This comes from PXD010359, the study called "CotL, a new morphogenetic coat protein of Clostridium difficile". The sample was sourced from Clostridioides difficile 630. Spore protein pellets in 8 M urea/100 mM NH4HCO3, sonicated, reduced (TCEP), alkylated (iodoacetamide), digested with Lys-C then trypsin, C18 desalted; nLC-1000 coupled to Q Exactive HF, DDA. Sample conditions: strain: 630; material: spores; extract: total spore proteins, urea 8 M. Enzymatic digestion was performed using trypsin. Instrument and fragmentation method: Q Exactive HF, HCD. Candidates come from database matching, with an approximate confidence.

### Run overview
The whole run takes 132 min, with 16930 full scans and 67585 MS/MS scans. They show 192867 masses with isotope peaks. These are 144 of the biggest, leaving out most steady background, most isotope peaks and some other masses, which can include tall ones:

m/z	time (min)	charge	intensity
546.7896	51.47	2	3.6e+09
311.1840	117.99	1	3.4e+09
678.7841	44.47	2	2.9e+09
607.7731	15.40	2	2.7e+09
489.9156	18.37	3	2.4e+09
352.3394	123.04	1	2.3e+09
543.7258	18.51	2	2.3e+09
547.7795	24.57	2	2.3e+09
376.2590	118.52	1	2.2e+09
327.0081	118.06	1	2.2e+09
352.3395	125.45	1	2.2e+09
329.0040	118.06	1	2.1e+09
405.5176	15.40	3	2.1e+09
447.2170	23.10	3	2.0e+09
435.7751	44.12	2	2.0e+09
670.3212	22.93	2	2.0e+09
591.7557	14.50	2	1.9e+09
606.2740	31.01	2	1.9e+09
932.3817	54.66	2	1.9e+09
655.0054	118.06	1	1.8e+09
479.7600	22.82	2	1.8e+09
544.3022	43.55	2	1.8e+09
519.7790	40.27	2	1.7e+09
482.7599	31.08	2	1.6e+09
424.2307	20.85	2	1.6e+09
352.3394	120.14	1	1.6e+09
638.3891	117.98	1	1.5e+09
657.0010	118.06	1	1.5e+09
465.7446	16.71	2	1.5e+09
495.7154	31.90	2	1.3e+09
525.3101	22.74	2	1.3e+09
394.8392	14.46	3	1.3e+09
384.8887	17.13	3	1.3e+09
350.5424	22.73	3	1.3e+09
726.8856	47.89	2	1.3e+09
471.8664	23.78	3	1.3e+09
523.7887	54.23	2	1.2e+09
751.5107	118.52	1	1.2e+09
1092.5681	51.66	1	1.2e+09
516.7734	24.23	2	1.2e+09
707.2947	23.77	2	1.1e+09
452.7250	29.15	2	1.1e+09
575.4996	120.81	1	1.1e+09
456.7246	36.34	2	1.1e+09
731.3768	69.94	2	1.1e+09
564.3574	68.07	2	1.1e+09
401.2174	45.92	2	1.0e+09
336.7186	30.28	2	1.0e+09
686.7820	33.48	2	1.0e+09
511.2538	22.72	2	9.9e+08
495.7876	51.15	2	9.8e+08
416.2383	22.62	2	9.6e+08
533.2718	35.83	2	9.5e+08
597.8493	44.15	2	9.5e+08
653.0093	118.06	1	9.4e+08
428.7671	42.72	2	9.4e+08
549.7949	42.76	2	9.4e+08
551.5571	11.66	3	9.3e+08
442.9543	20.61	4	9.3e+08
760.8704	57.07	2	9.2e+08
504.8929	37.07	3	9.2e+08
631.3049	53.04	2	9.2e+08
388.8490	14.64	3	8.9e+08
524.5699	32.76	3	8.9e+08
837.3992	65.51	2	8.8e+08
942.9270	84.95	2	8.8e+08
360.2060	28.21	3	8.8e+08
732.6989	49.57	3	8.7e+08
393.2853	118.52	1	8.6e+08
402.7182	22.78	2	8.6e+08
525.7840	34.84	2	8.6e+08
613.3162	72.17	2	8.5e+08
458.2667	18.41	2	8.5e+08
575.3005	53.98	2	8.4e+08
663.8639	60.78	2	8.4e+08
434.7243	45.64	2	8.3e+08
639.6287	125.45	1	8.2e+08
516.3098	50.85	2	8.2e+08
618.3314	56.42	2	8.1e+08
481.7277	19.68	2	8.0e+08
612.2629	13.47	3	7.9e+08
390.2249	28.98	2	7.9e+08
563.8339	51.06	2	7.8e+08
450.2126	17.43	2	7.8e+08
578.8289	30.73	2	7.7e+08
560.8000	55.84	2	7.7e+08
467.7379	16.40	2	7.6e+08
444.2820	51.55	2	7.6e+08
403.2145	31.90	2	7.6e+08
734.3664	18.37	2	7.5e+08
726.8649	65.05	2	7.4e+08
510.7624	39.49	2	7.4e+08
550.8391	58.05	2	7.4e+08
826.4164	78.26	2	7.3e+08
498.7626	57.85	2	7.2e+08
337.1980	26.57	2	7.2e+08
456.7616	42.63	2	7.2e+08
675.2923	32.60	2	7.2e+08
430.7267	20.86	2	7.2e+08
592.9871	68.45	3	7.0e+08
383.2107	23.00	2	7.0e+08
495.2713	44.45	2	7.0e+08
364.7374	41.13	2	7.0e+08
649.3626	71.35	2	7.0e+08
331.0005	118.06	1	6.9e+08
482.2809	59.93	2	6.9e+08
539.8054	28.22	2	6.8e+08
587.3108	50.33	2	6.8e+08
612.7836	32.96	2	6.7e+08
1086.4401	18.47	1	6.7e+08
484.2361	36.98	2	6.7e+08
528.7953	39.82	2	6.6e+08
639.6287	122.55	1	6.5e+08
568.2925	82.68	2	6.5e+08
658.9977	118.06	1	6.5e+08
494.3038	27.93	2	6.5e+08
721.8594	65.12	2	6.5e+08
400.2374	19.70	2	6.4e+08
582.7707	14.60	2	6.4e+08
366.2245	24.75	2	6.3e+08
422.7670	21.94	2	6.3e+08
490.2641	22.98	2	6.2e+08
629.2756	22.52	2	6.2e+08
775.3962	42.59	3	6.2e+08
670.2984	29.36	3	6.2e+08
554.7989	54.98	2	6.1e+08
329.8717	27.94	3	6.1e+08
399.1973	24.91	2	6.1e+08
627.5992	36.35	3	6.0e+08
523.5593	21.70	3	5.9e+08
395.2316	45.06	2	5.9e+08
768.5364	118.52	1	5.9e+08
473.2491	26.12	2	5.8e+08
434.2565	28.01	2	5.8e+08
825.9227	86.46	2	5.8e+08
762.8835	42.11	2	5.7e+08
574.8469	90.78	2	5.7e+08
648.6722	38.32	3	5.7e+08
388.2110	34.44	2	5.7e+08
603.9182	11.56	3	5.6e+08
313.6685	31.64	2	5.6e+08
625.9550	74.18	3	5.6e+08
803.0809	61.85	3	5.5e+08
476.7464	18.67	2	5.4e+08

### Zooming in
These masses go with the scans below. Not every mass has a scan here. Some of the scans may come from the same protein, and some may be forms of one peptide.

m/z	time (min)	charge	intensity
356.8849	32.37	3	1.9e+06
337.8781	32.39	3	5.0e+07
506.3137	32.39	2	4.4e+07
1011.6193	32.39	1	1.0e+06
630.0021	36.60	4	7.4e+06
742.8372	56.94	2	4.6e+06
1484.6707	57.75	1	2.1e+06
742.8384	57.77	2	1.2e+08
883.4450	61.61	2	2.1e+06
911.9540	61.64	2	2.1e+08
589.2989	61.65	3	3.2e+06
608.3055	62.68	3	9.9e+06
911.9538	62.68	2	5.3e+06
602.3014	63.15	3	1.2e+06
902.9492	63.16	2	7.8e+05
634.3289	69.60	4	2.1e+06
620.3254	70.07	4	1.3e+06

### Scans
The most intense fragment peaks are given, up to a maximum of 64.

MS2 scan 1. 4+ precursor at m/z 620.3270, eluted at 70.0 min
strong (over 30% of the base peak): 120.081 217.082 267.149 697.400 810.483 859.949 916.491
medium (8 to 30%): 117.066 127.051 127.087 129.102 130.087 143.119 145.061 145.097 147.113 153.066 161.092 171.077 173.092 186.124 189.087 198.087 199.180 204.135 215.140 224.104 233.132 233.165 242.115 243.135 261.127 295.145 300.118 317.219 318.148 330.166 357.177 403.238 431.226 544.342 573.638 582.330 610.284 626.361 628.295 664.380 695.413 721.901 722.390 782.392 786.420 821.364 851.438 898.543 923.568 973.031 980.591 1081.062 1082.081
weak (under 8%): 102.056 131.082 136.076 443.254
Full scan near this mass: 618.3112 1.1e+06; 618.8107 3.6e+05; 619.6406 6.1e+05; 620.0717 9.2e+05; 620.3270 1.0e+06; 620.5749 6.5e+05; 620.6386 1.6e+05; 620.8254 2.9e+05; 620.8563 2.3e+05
What each peak is: 147.11 y1, 204.14 y2, 317.22 y3, 544.34 y5, 898.54 y8, 664.38 y11++, 443.25 y11+++, 721.90 y12++, 786.42 y13++, 859.95 y14++, 573.64 y14+++, 916.49 y15++, 973.03 y16++, 1081.06 y18++, 145.06 b2, 129.10 y1-H2O, 130.09 y1-NH3, 186.12 y2-H2O, 851.44 y14-NH3++, 127.05 b2-H2O, 198.09 b3-H2O, 628.30 b7-H2O, 117.07 a2, 145.10 int AT-CO, 161.09 int TS-CO, 171.08 int TS-H2O, 173.09 int AT, 189.09 int TS, 215.14 int EL-CO, 217.08 int SE, 243.14 int EL, 330.17 int SEL, 357.18 int ENL, 695.41 int PKENLL, 102.06 Imm-E, 120.08 Imm-F
Leading candidate: GSATSELIFEDC(cam)RIPKENLLGK selected as M+1 - 0.99
Protein: Butyryl-CoA dehydrogenase (bcd2, Q18AQ1)

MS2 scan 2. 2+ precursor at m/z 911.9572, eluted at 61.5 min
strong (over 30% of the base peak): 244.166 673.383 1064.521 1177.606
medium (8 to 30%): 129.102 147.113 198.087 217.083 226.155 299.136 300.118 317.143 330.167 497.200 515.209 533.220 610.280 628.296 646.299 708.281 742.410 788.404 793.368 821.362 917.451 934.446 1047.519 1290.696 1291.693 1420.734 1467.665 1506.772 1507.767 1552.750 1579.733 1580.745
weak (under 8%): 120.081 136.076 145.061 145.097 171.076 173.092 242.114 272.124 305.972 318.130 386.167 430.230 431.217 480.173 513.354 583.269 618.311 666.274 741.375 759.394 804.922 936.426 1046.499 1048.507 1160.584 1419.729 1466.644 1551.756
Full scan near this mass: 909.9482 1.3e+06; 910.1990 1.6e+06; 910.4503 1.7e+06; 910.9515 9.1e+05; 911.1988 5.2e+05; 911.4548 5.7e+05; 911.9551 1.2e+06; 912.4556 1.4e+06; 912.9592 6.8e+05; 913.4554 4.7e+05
What each peak is: 147.11 y1, 244.17 y2, 513.35 y4, 673.38 y5, 788.40 y6, 917.45 y7, 1064.52 y8, 1177.61 y9, 1290.70 y10, 1419.73 y11, 1506.77 y12, 145.06 b2, 317.14 b4, 533.22 b6, 646.30 b7, 759.39 b8, 1466.64 b13, 1579.73 b14, 129.10 y1-H2O, 226.16 y2-H2O, 1046.50 y8-H2O, 1160.58 y9-NH3, 198.09 b3-H2O, 299.14 b4-H2O, 386.17 b5-H2O, 515.21 b6-H2O, 628.30 b7-H2O, 741.38 b8-H2O, 618.31 a7, 1551.76 a14, 145.10 int AT-CO, 173.09 int AT, 217.08 int SE, 300.12 int TSE-H2O, 318.13 int TSE, 330.17 int SEL, 431.22 int TSEL, 120.08 Imm-F, 1291.69 y10 isotope, 1420.73 y11 isotope, 1507.77 y12 isotope, 1580.75 b14 isotope
Leading candidate: GSATSELIFEDC(cam)RIPK - 0.99
Protein: Butyryl-CoA dehydrogenase (bcd2, Q18AQ1)

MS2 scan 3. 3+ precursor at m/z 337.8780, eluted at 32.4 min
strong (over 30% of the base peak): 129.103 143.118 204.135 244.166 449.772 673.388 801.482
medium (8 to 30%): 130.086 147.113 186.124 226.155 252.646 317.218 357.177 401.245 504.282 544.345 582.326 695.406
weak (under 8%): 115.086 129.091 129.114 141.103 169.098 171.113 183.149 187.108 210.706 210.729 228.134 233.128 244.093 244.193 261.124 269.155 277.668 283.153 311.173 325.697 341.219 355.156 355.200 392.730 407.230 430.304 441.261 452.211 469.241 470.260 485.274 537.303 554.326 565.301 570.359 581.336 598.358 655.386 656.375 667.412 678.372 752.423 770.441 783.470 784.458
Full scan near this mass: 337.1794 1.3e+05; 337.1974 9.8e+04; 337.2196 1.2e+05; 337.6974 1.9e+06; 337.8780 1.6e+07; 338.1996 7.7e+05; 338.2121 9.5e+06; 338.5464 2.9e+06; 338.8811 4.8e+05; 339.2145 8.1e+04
What each peak is: 147.11 y1, 204.14 y2, 317.22 y3, 430.30 y4, 544.35 y5, 673.39 y6, 801.48 y7, 401.25 y7++, 449.77 y8++, 582.33 b5, 695.41 b6, 129.10 y1-H2O, 130.09 y1-NH3, 186.12 y2-H2O, 187.11 y2-NH3, 783.47 y7-H2O, 784.46 y7-NH3, 392.73 y7-NH3++, 441.26 y8-NH3++, 565.30 b5-NH3, 283.15 b5-NH3++, 183.15 a2, 554.33 a5, 667.41 a6, 143.12 int LG-CO, 171.11 int LG, 226.16 int PK, 228.13 int NL, 244.09 int EN, 341.22 int NLL, 355.20 int PKE, 357.18 int ENL, 469.24 int PKEN, 470.26 int ENLL, 485.27 int KENL
Leading candidate: IPKENLLGK - 0.99
Protein: Butyryl-CoA dehydrogenase (bcd2, Q18AQ1)

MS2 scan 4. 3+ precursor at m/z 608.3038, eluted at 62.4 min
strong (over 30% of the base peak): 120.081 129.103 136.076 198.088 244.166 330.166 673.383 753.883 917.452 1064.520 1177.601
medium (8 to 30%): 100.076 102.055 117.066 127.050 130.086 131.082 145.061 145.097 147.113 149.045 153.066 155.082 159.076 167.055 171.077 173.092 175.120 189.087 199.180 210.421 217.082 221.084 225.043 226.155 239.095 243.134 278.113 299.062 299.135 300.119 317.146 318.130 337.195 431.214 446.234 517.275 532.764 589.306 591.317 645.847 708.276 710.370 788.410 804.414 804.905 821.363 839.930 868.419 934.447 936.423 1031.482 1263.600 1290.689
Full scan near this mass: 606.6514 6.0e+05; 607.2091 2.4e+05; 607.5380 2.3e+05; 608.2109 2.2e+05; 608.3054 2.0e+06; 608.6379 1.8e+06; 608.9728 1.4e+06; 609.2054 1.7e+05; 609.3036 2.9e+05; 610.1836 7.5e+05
The same neutral mass as scan 2, in a different charge state. Shared peaks include scan 2's y1, y2, y5, y6, y7, y8, y9 and y10.
What each peak is: 147.11 y1, 244.17 y2, 673.38 y5, 337.20 y5++, 788.41 y6, 917.45 y7, 1064.52 y8, 532.76 y8++, 1177.60 y9, 589.31 y9++, 1290.69 y10, 645.85 y10++, 710.37 y11++, 753.88 y12++, 804.41 y13++, 839.93 y14++, 145.06 b2, 317.15 b4, 129.10 y1-H2O, 130.09 y1-NH3, 226.16 y2-H2O, 127.05 b2-H2O, 198.09 b3-H2O, 299.14 b4-H2O, 117.07 a2, 131.08 int SA-CO, 145.10 int AT-CO, 155.08 int AT-H2O, 159.08 int SA, 171.08 int TS-H2O, 173.09 int AT, 189.09 int TS, 217.08 int SE, 243.13 int EL, 300.12 int TSE-H2O, 318.13 int TSE, 330.17 int SEL, 431.21 int TSEL, 102.06 Imm-E, 120.08 Imm-F
Leading candidate: GSATSELIFEDC(cam)RIPK - 0.99
Protein: Butyryl-CoA dehydrogenase (bcd2, Q18AQ1)

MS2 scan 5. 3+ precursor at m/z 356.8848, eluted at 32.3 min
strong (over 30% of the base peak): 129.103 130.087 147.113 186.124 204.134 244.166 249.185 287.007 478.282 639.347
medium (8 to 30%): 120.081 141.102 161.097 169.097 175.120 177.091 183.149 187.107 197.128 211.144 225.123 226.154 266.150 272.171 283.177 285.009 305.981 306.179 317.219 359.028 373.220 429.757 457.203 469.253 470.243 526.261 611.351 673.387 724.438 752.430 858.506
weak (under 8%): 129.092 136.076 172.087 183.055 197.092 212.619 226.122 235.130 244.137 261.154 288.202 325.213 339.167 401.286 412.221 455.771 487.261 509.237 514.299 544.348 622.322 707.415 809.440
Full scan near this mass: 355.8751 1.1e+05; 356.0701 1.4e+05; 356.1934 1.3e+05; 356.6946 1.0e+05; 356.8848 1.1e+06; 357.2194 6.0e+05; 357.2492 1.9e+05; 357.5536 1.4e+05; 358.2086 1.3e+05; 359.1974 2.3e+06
Compared with scan 3, this peptide measures about 57.02 Da heavier. Recurring here: scan 3's y1, y2, y3, y5 and y6. Moved by the same mass, divided by the ion's charge: scan 3's b5 to 639.35, b6 to 752.43, y7 to 858.51, y7++ to 429.76, y8++ to 478.28.
What each peak is: 147.11 y1, 204.13 y2, 317.22 y3, 544.35 y5, 673.39 y6, 858.51 y7, 429.76 y7++, 478.28 y8++, 211.14 b2, 639.35 b5, 752.43 b6, 129.10 y1-H2O, 130.09 y1-NH3, 186.12 y2-H2O, 187.11 y2-NH3, 622.32 b5-NH3, 183.15 a2, 611.35 a5, 724.44 a6, 412.22 int PK(cam)E, 526.26 int PK(cam)EN
Leading candidate: IPK(cam)ENLLGK - 0.75; something else - 0.25
Protein: Butyryl-CoA dehydrogenase (bcd2, Q18AQ1), if the peptide is right

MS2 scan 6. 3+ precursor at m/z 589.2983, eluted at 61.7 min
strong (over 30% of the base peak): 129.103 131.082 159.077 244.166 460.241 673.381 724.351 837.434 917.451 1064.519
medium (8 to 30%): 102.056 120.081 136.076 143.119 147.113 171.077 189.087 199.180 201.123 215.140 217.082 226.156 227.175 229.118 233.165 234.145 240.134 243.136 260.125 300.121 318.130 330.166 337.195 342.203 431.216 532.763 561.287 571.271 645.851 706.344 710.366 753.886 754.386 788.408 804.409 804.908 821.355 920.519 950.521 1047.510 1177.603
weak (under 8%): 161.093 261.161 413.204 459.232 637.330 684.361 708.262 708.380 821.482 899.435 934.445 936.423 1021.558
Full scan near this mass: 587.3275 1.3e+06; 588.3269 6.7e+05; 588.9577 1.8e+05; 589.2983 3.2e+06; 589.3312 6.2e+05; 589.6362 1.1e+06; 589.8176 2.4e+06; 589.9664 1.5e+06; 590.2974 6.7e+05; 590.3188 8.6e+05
Relative to scan 4, this peptide measures about 57.02 Da lighter. Shared peaks include scan 4's y7, y8, y8++, y9, y10++, y11++, y12++ and y13++. Moved by the same mass: scan 4's b4 to 260.13 (b3 here).
What each peak is: 147.11 y1, 244.17 y2, 673.38 y5, 337.20 y5++, 788.41 y6, 917.45 y7, 459.23 y7++, 1064.52 y8, 532.76 y8++, 1177.60 y9, 645.85 y10++, 710.37 y11++, 753.89 y12++, 804.41 y13++, 159.08 b2, 260.13 b3, 129.10 y1-H2O, 226.16 y2-H2O, 899.44 y7-H2O, 637.33 y10-NH3++, 571.27 b6-H2O, 684.36 b7-H2O, 131.08 a2, 161.09 int TS-CO, 171.08 int TS-H2O, 189.09 int TS, 199.18 int LI-CO, 215.14 int EL-CO, 217.08 int SE, 227.18 int LI, 233.17 int IF-CO, 243.14 int EL, 261.16 int IF, 300.12 int TSE-H2O, 318.13 int TSE, 330.17 int SEL, 431.22 int TSEL, 102.06 Imm-E, 120.08 Imm-F, 754.39 y12++ isotope, 804.91 y13++ isotope
Leading candidate: SATSELIFEDC(cam)RIPK - 0.99
Protein: Butyryl-CoA dehydrogenase (bcd2, Q18AQ1)

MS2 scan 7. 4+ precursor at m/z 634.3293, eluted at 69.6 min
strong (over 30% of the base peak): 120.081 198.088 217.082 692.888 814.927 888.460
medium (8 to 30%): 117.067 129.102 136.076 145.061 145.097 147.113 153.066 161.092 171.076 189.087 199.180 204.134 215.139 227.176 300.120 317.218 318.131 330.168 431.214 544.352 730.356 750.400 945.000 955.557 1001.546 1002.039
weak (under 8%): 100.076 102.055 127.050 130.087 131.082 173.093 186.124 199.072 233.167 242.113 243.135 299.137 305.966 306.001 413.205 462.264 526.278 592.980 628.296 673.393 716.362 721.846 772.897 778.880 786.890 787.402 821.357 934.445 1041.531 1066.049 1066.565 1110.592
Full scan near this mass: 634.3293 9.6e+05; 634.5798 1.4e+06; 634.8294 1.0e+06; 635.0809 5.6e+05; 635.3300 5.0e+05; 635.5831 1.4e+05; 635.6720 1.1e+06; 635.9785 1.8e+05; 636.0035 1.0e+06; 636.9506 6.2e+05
Compared with scan 2, this peptide measures about 711.39 Da heavier. Shared peaks include scan 2's b2 and y1. Shifted by that mass: scan 2's y2 to 955.56 (y8 here).
What each peak is: 147.11 y1, 204.13 y2, 317.22 y3, 544.35 y5, 673.39 y6, 955.56 y8, 692.89 y11++, 462.26 y11+++, 750.40 y12++, 814.93 y13++, 888.46 y14++, 945.00 y15++, 1001.55 y16++, 145.06 b2, 129.10 y1-H2O, 130.09 y1-NH3, 186.12 y2-H2O, 127.05 b2-H2O, 198.09 b3-H2O, 299.14 b4-H2O, 628.30 b7-H2O, 117.07 a2, 145.10 int AT-CO, 161.09 int TS-CO, 171.08 int TS-H2O, 173.09 int AT, 189.09 int TS, 199.07 int SE-H2O, 199.18 int LI-CO, 215.14 int EL-CO, 217.08 int SE, 227.18 int LI, 243.14 int EL, 300.12 int TSE-H2O, 318.13 int TSE, 330.17 int SEL, 431.21 int TSEL, 102.06 Imm-E, 120.08 Imm-F, 1002.04 y16++ isotope
Leading candidate: GSATSELIFEDC(cam)RIPK(cam)ENLLGK - 0.65; GSATSELIFEDC(cam)RIPKE(cam)NLLGK - 0.05; something else - 0.30
The peaks do not settle the modification site.
Protein: Butyryl-CoA dehydrogenase (bcd2, Q18AQ1), if the peptide is right

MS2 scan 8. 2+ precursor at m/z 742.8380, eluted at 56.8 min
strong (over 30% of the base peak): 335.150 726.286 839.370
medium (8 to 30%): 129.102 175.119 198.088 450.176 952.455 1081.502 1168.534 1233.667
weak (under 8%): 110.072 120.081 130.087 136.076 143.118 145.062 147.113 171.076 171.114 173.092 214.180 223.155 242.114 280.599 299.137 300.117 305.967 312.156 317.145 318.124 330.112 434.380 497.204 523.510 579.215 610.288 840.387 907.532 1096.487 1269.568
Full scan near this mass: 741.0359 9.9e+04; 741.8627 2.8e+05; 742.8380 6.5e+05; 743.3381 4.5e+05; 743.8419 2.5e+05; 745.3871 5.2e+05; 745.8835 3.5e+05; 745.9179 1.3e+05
Compared with scan 4, the neutral mass is about 338.23 Da lighter. Recurring here: scan 4's b2 and b4. Shifted by that mass: scan 4's y5 to 335.15 (y2 here), y6 to 450.18 (y3 here), y7 to 579.22 (y4 here), y8 to 726.29 (y5 here), y9 to 839.37 (y6 here).
What each peak is: 175.12 y1, 335.15 y2, 450.18 y3, 579.22 y4, 726.29 y5, 839.37 y6, 952.46 y7, 1081.50 y8, 1168.53 y9, 1269.57 y10, 145.06 b2, 317.15 b4, 318.12 y2-NH3, 198.09 b3-H2O, 299.14 b4-H2O, 173.09 int AT, 120.08 Imm-F
Leading candidate: GSATSELIFEDC(cam)R - 0.99
Protein: Butyryl-CoA dehydrogenase (bcd2, Q18AQ1)

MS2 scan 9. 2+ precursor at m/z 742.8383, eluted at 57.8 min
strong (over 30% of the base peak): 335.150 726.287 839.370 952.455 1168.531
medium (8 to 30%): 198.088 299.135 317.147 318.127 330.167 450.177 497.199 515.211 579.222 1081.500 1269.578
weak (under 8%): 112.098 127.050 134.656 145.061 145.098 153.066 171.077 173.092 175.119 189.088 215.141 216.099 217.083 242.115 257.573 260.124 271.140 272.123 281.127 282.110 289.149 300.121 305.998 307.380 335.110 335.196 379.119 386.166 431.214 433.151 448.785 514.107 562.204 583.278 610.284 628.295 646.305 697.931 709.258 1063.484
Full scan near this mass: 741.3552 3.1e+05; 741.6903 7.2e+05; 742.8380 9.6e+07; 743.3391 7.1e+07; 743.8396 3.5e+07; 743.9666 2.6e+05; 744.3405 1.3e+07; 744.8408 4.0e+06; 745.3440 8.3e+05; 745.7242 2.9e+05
The same precursor as scan 8. Recurring here: that scan's y3, y4, y5, y6, y7, y8, y9 and y10.
What each peak is: 175.12 y1, 335.15 y2, 450.18 y3, 579.22 y4, 726.29 y5, 839.37 y6, 952.46 y7, 1081.50 y8, 1168.53 y9, 1269.58 y10, 145.06 b2, 216.10 b3, 317.15 b4, 646.31 b7, 318.13 y2-NH3, 433.15 y3-NH3, 709.26 y5-NH3, 1063.48 y8-H2O, 127.05 b2-H2O, 198.09 b3-H2O, 299.14 b4-H2O, 386.17 b5-H2O, 515.21 b6-H2O, 628.30 b7-H2O, 289.15 a4, 145.10 int AT-CO, 171.08 int TS-H2O, 173.09 int AT, 189.09 int TS, 217.08 int SE, 242.12 int SAT-H2O, 260.12 int SAT, 330.17 int SEL, 431.21 int TSEL
Leading candidate: GSATSELIFEDC(cam)R - 0.99
Protein: Butyryl-CoA dehydrogenase (bcd2, Q18AQ1)

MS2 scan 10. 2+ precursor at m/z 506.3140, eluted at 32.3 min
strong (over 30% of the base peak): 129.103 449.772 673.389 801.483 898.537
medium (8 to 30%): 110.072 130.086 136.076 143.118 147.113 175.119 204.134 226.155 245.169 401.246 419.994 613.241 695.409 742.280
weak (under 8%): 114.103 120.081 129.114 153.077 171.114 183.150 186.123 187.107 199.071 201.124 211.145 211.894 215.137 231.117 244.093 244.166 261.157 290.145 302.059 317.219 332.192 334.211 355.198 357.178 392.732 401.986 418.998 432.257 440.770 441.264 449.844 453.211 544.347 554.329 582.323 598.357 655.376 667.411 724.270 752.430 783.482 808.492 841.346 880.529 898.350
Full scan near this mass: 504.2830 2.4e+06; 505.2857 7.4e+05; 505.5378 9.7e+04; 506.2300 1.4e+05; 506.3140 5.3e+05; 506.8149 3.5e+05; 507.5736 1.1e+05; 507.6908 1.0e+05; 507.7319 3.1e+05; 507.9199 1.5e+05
The same neutral mass as scan 3, in a different charge state and at about the same time. The peaks in common include that scan's y1, y2, y3, y5, y6, y7, y7++ and y8++.
What each peak is: 147.11 y1, 204.13 y2, 317.22 y3, 544.35 y5, 673.39 y6, 801.48 y7, 401.25 y7++, 898.54 y8, 449.77 y8++, 211.15 b2, 582.32 b5, 695.41 b6, 808.49 b7, 129.10 y1-H2O, 130.09 y1-NH3, 186.12 y2-H2O, 187.11 y2-NH3, 655.38 y6-H2O, 392.73 y7-NH3++, 880.53 y8-H2O, 440.77 y8-H2O++, 183.15 a2, 554.33 a5, 667.41 a6, 143.12 int LG-CO, 171.11 int LG, 226.16 int PK, 244.09 int EN, 355.20 int PKE, 357.18 int ENL
Leading candidate: IPKENLLGK - 0.99
Protein: Butyryl-CoA dehydrogenase (bcd2, Q18AQ1)

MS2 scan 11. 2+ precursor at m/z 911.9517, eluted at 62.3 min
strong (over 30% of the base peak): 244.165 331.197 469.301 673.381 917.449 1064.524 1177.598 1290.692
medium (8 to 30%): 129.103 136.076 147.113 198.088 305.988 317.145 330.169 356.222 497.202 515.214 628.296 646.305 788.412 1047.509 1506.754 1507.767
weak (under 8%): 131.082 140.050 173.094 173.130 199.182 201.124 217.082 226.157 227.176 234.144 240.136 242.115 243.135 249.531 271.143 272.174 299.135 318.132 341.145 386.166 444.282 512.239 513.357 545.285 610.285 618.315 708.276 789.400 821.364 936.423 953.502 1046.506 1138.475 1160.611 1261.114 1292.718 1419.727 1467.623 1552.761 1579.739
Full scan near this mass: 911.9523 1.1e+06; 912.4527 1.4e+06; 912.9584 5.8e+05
The same neutral mass as scan 4, in a different charge state and at about the same time. Recurring here: that scan's y1, y2, y5, y6, y7, y8, y9 and y10.
What each peak is: 147.11 y1, 244.17 y2, 513.36 y4, 673.38 y5, 788.41 y6, 917.45 y7, 1064.52 y8, 1177.60 y9, 1290.69 y10, 1419.73 y11, 1506.75 y12, 317.15 b4, 646.31 b7, 1579.74 b14, 129.10 y1-H2O, 1046.51 y8-H2O, 1047.51 y8-NH3, 198.09 b3-H2O, 299.14 b4-H2O, 386.17 b5-H2O, 515.21 b6-H2O, 628.30 b7-H2O, 173.09 int AT, 199.18 int LI-CO, 217.08 int SE, 227.18 int LI, 243.14 int EL, 318.13 int TSE, 330.17 int SEL
Leading candidate: GSATSELIFEDC(cam)RIPK - 0.99
Protein: Butyryl-CoA dehydrogenase (bcd2, Q18AQ1)

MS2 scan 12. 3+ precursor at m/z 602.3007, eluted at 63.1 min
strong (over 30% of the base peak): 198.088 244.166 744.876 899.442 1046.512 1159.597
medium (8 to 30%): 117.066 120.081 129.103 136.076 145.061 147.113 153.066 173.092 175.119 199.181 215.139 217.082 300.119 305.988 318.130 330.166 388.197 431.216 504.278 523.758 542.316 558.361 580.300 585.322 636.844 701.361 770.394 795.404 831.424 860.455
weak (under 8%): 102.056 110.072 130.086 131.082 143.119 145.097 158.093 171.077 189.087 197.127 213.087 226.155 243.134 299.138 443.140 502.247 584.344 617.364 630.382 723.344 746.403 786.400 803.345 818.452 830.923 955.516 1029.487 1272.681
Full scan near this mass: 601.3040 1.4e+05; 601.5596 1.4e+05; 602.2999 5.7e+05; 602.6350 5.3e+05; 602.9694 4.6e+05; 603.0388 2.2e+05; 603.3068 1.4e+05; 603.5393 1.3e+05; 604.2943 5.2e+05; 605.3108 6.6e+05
Relative to scan 11, this peptide measures about 18.01 Da lighter. Shared peaks include scan 11's y1 and y2. Shifted by that mass: scan 11's y6 to 770.39, y7 to 899.44, y8 to 1046.51, y9 to 1159.60, y10 to 1272.68.
What each peak is: 147.11 y1, 244.17 y2, 770.39 y6, 899.44 y7, 1046.51 y8, 523.76 y8++, 1159.60 y9, 580.30 y9++, 1272.68 y10, 636.84 y10++, 701.36 y11++, 744.88 y12++, 795.40 y13++, 830.92 y14++, 145.06 b2, 129.10 y1-H2O, 130.09 y1-NH3, 226.16 y2-H2O, 1029.49 y8-NH3, 786.40 y13-H2O++, 198.09 b3-H2O, 299.14 b4-H2O, 117.07 a2, 145.10 int AT-CO, 171.08 int TS-H2O, 173.09 int AT, 189.09 int TS, 215.14 int EL-CO, 217.08 int SE, 243.13 int EL, 300.12 int TSE-H2O, 318.13 int TSE, 330.17 int SEL, 431.22 int TSEL, 102.06 Imm-E, 120.08 Imm-F
Leading candidate: GSATSELIFED(-h2o)C(cam)RIPK - 0.85; something else - 0.15
Protein: Butyryl-CoA dehydrogenase (bcd2, Q18AQ1)

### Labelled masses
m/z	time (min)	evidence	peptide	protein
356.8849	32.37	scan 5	IPK(cam)ENLLGK (uncertain)	bcd2, if the peptide is right
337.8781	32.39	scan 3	IPKENLLGK	bcd2
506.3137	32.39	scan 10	IPKENLLGK	bcd2
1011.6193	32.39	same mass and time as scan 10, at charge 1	IPKENLLGK	bcd2
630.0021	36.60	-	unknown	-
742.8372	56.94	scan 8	GSATSELIFEDC(cam)R	bcd2
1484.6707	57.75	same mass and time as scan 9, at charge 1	GSATSELIFEDC(cam)R	bcd2
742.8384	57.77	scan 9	GSATSELIFEDC(cam)R	bcd2
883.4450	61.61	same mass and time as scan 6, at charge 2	SATSELIFEDC(cam)RIPK	bcd2
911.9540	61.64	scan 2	GSATSELIFEDC(cam)RIPK	bcd2
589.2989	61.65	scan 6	SATSELIFEDC(cam)RIPK	bcd2
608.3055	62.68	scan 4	GSATSELIFEDC(cam)RIPK	bcd2
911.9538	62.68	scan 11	GSATSELIFEDC(cam)RIPK	bcd2
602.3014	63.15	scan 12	GSATSELIFED(-h2o)C(cam)RIPK	bcd2
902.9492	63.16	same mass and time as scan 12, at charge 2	GSATSELIFED(-h2o)C(cam)RIPK	bcd2
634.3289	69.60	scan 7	GSATSELIFEDC(cam)RIPK(cam)ENLLGK (uncertain)	bcd2, if the peptide is right
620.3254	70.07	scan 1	GSATSELIFEDC(cam)RIPKENLLGK selected as M+1	bcd2

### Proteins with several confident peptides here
- Scans 1, 2, 3, 4, 6, 8, 9, 10, 11 and 12: 5 peptides of Butyryl-CoA dehydrogenase (bcd2, Q18AQ1). These scans cover residues 205-226 of its 378 residues. Scans 5 and 7 may belong here too.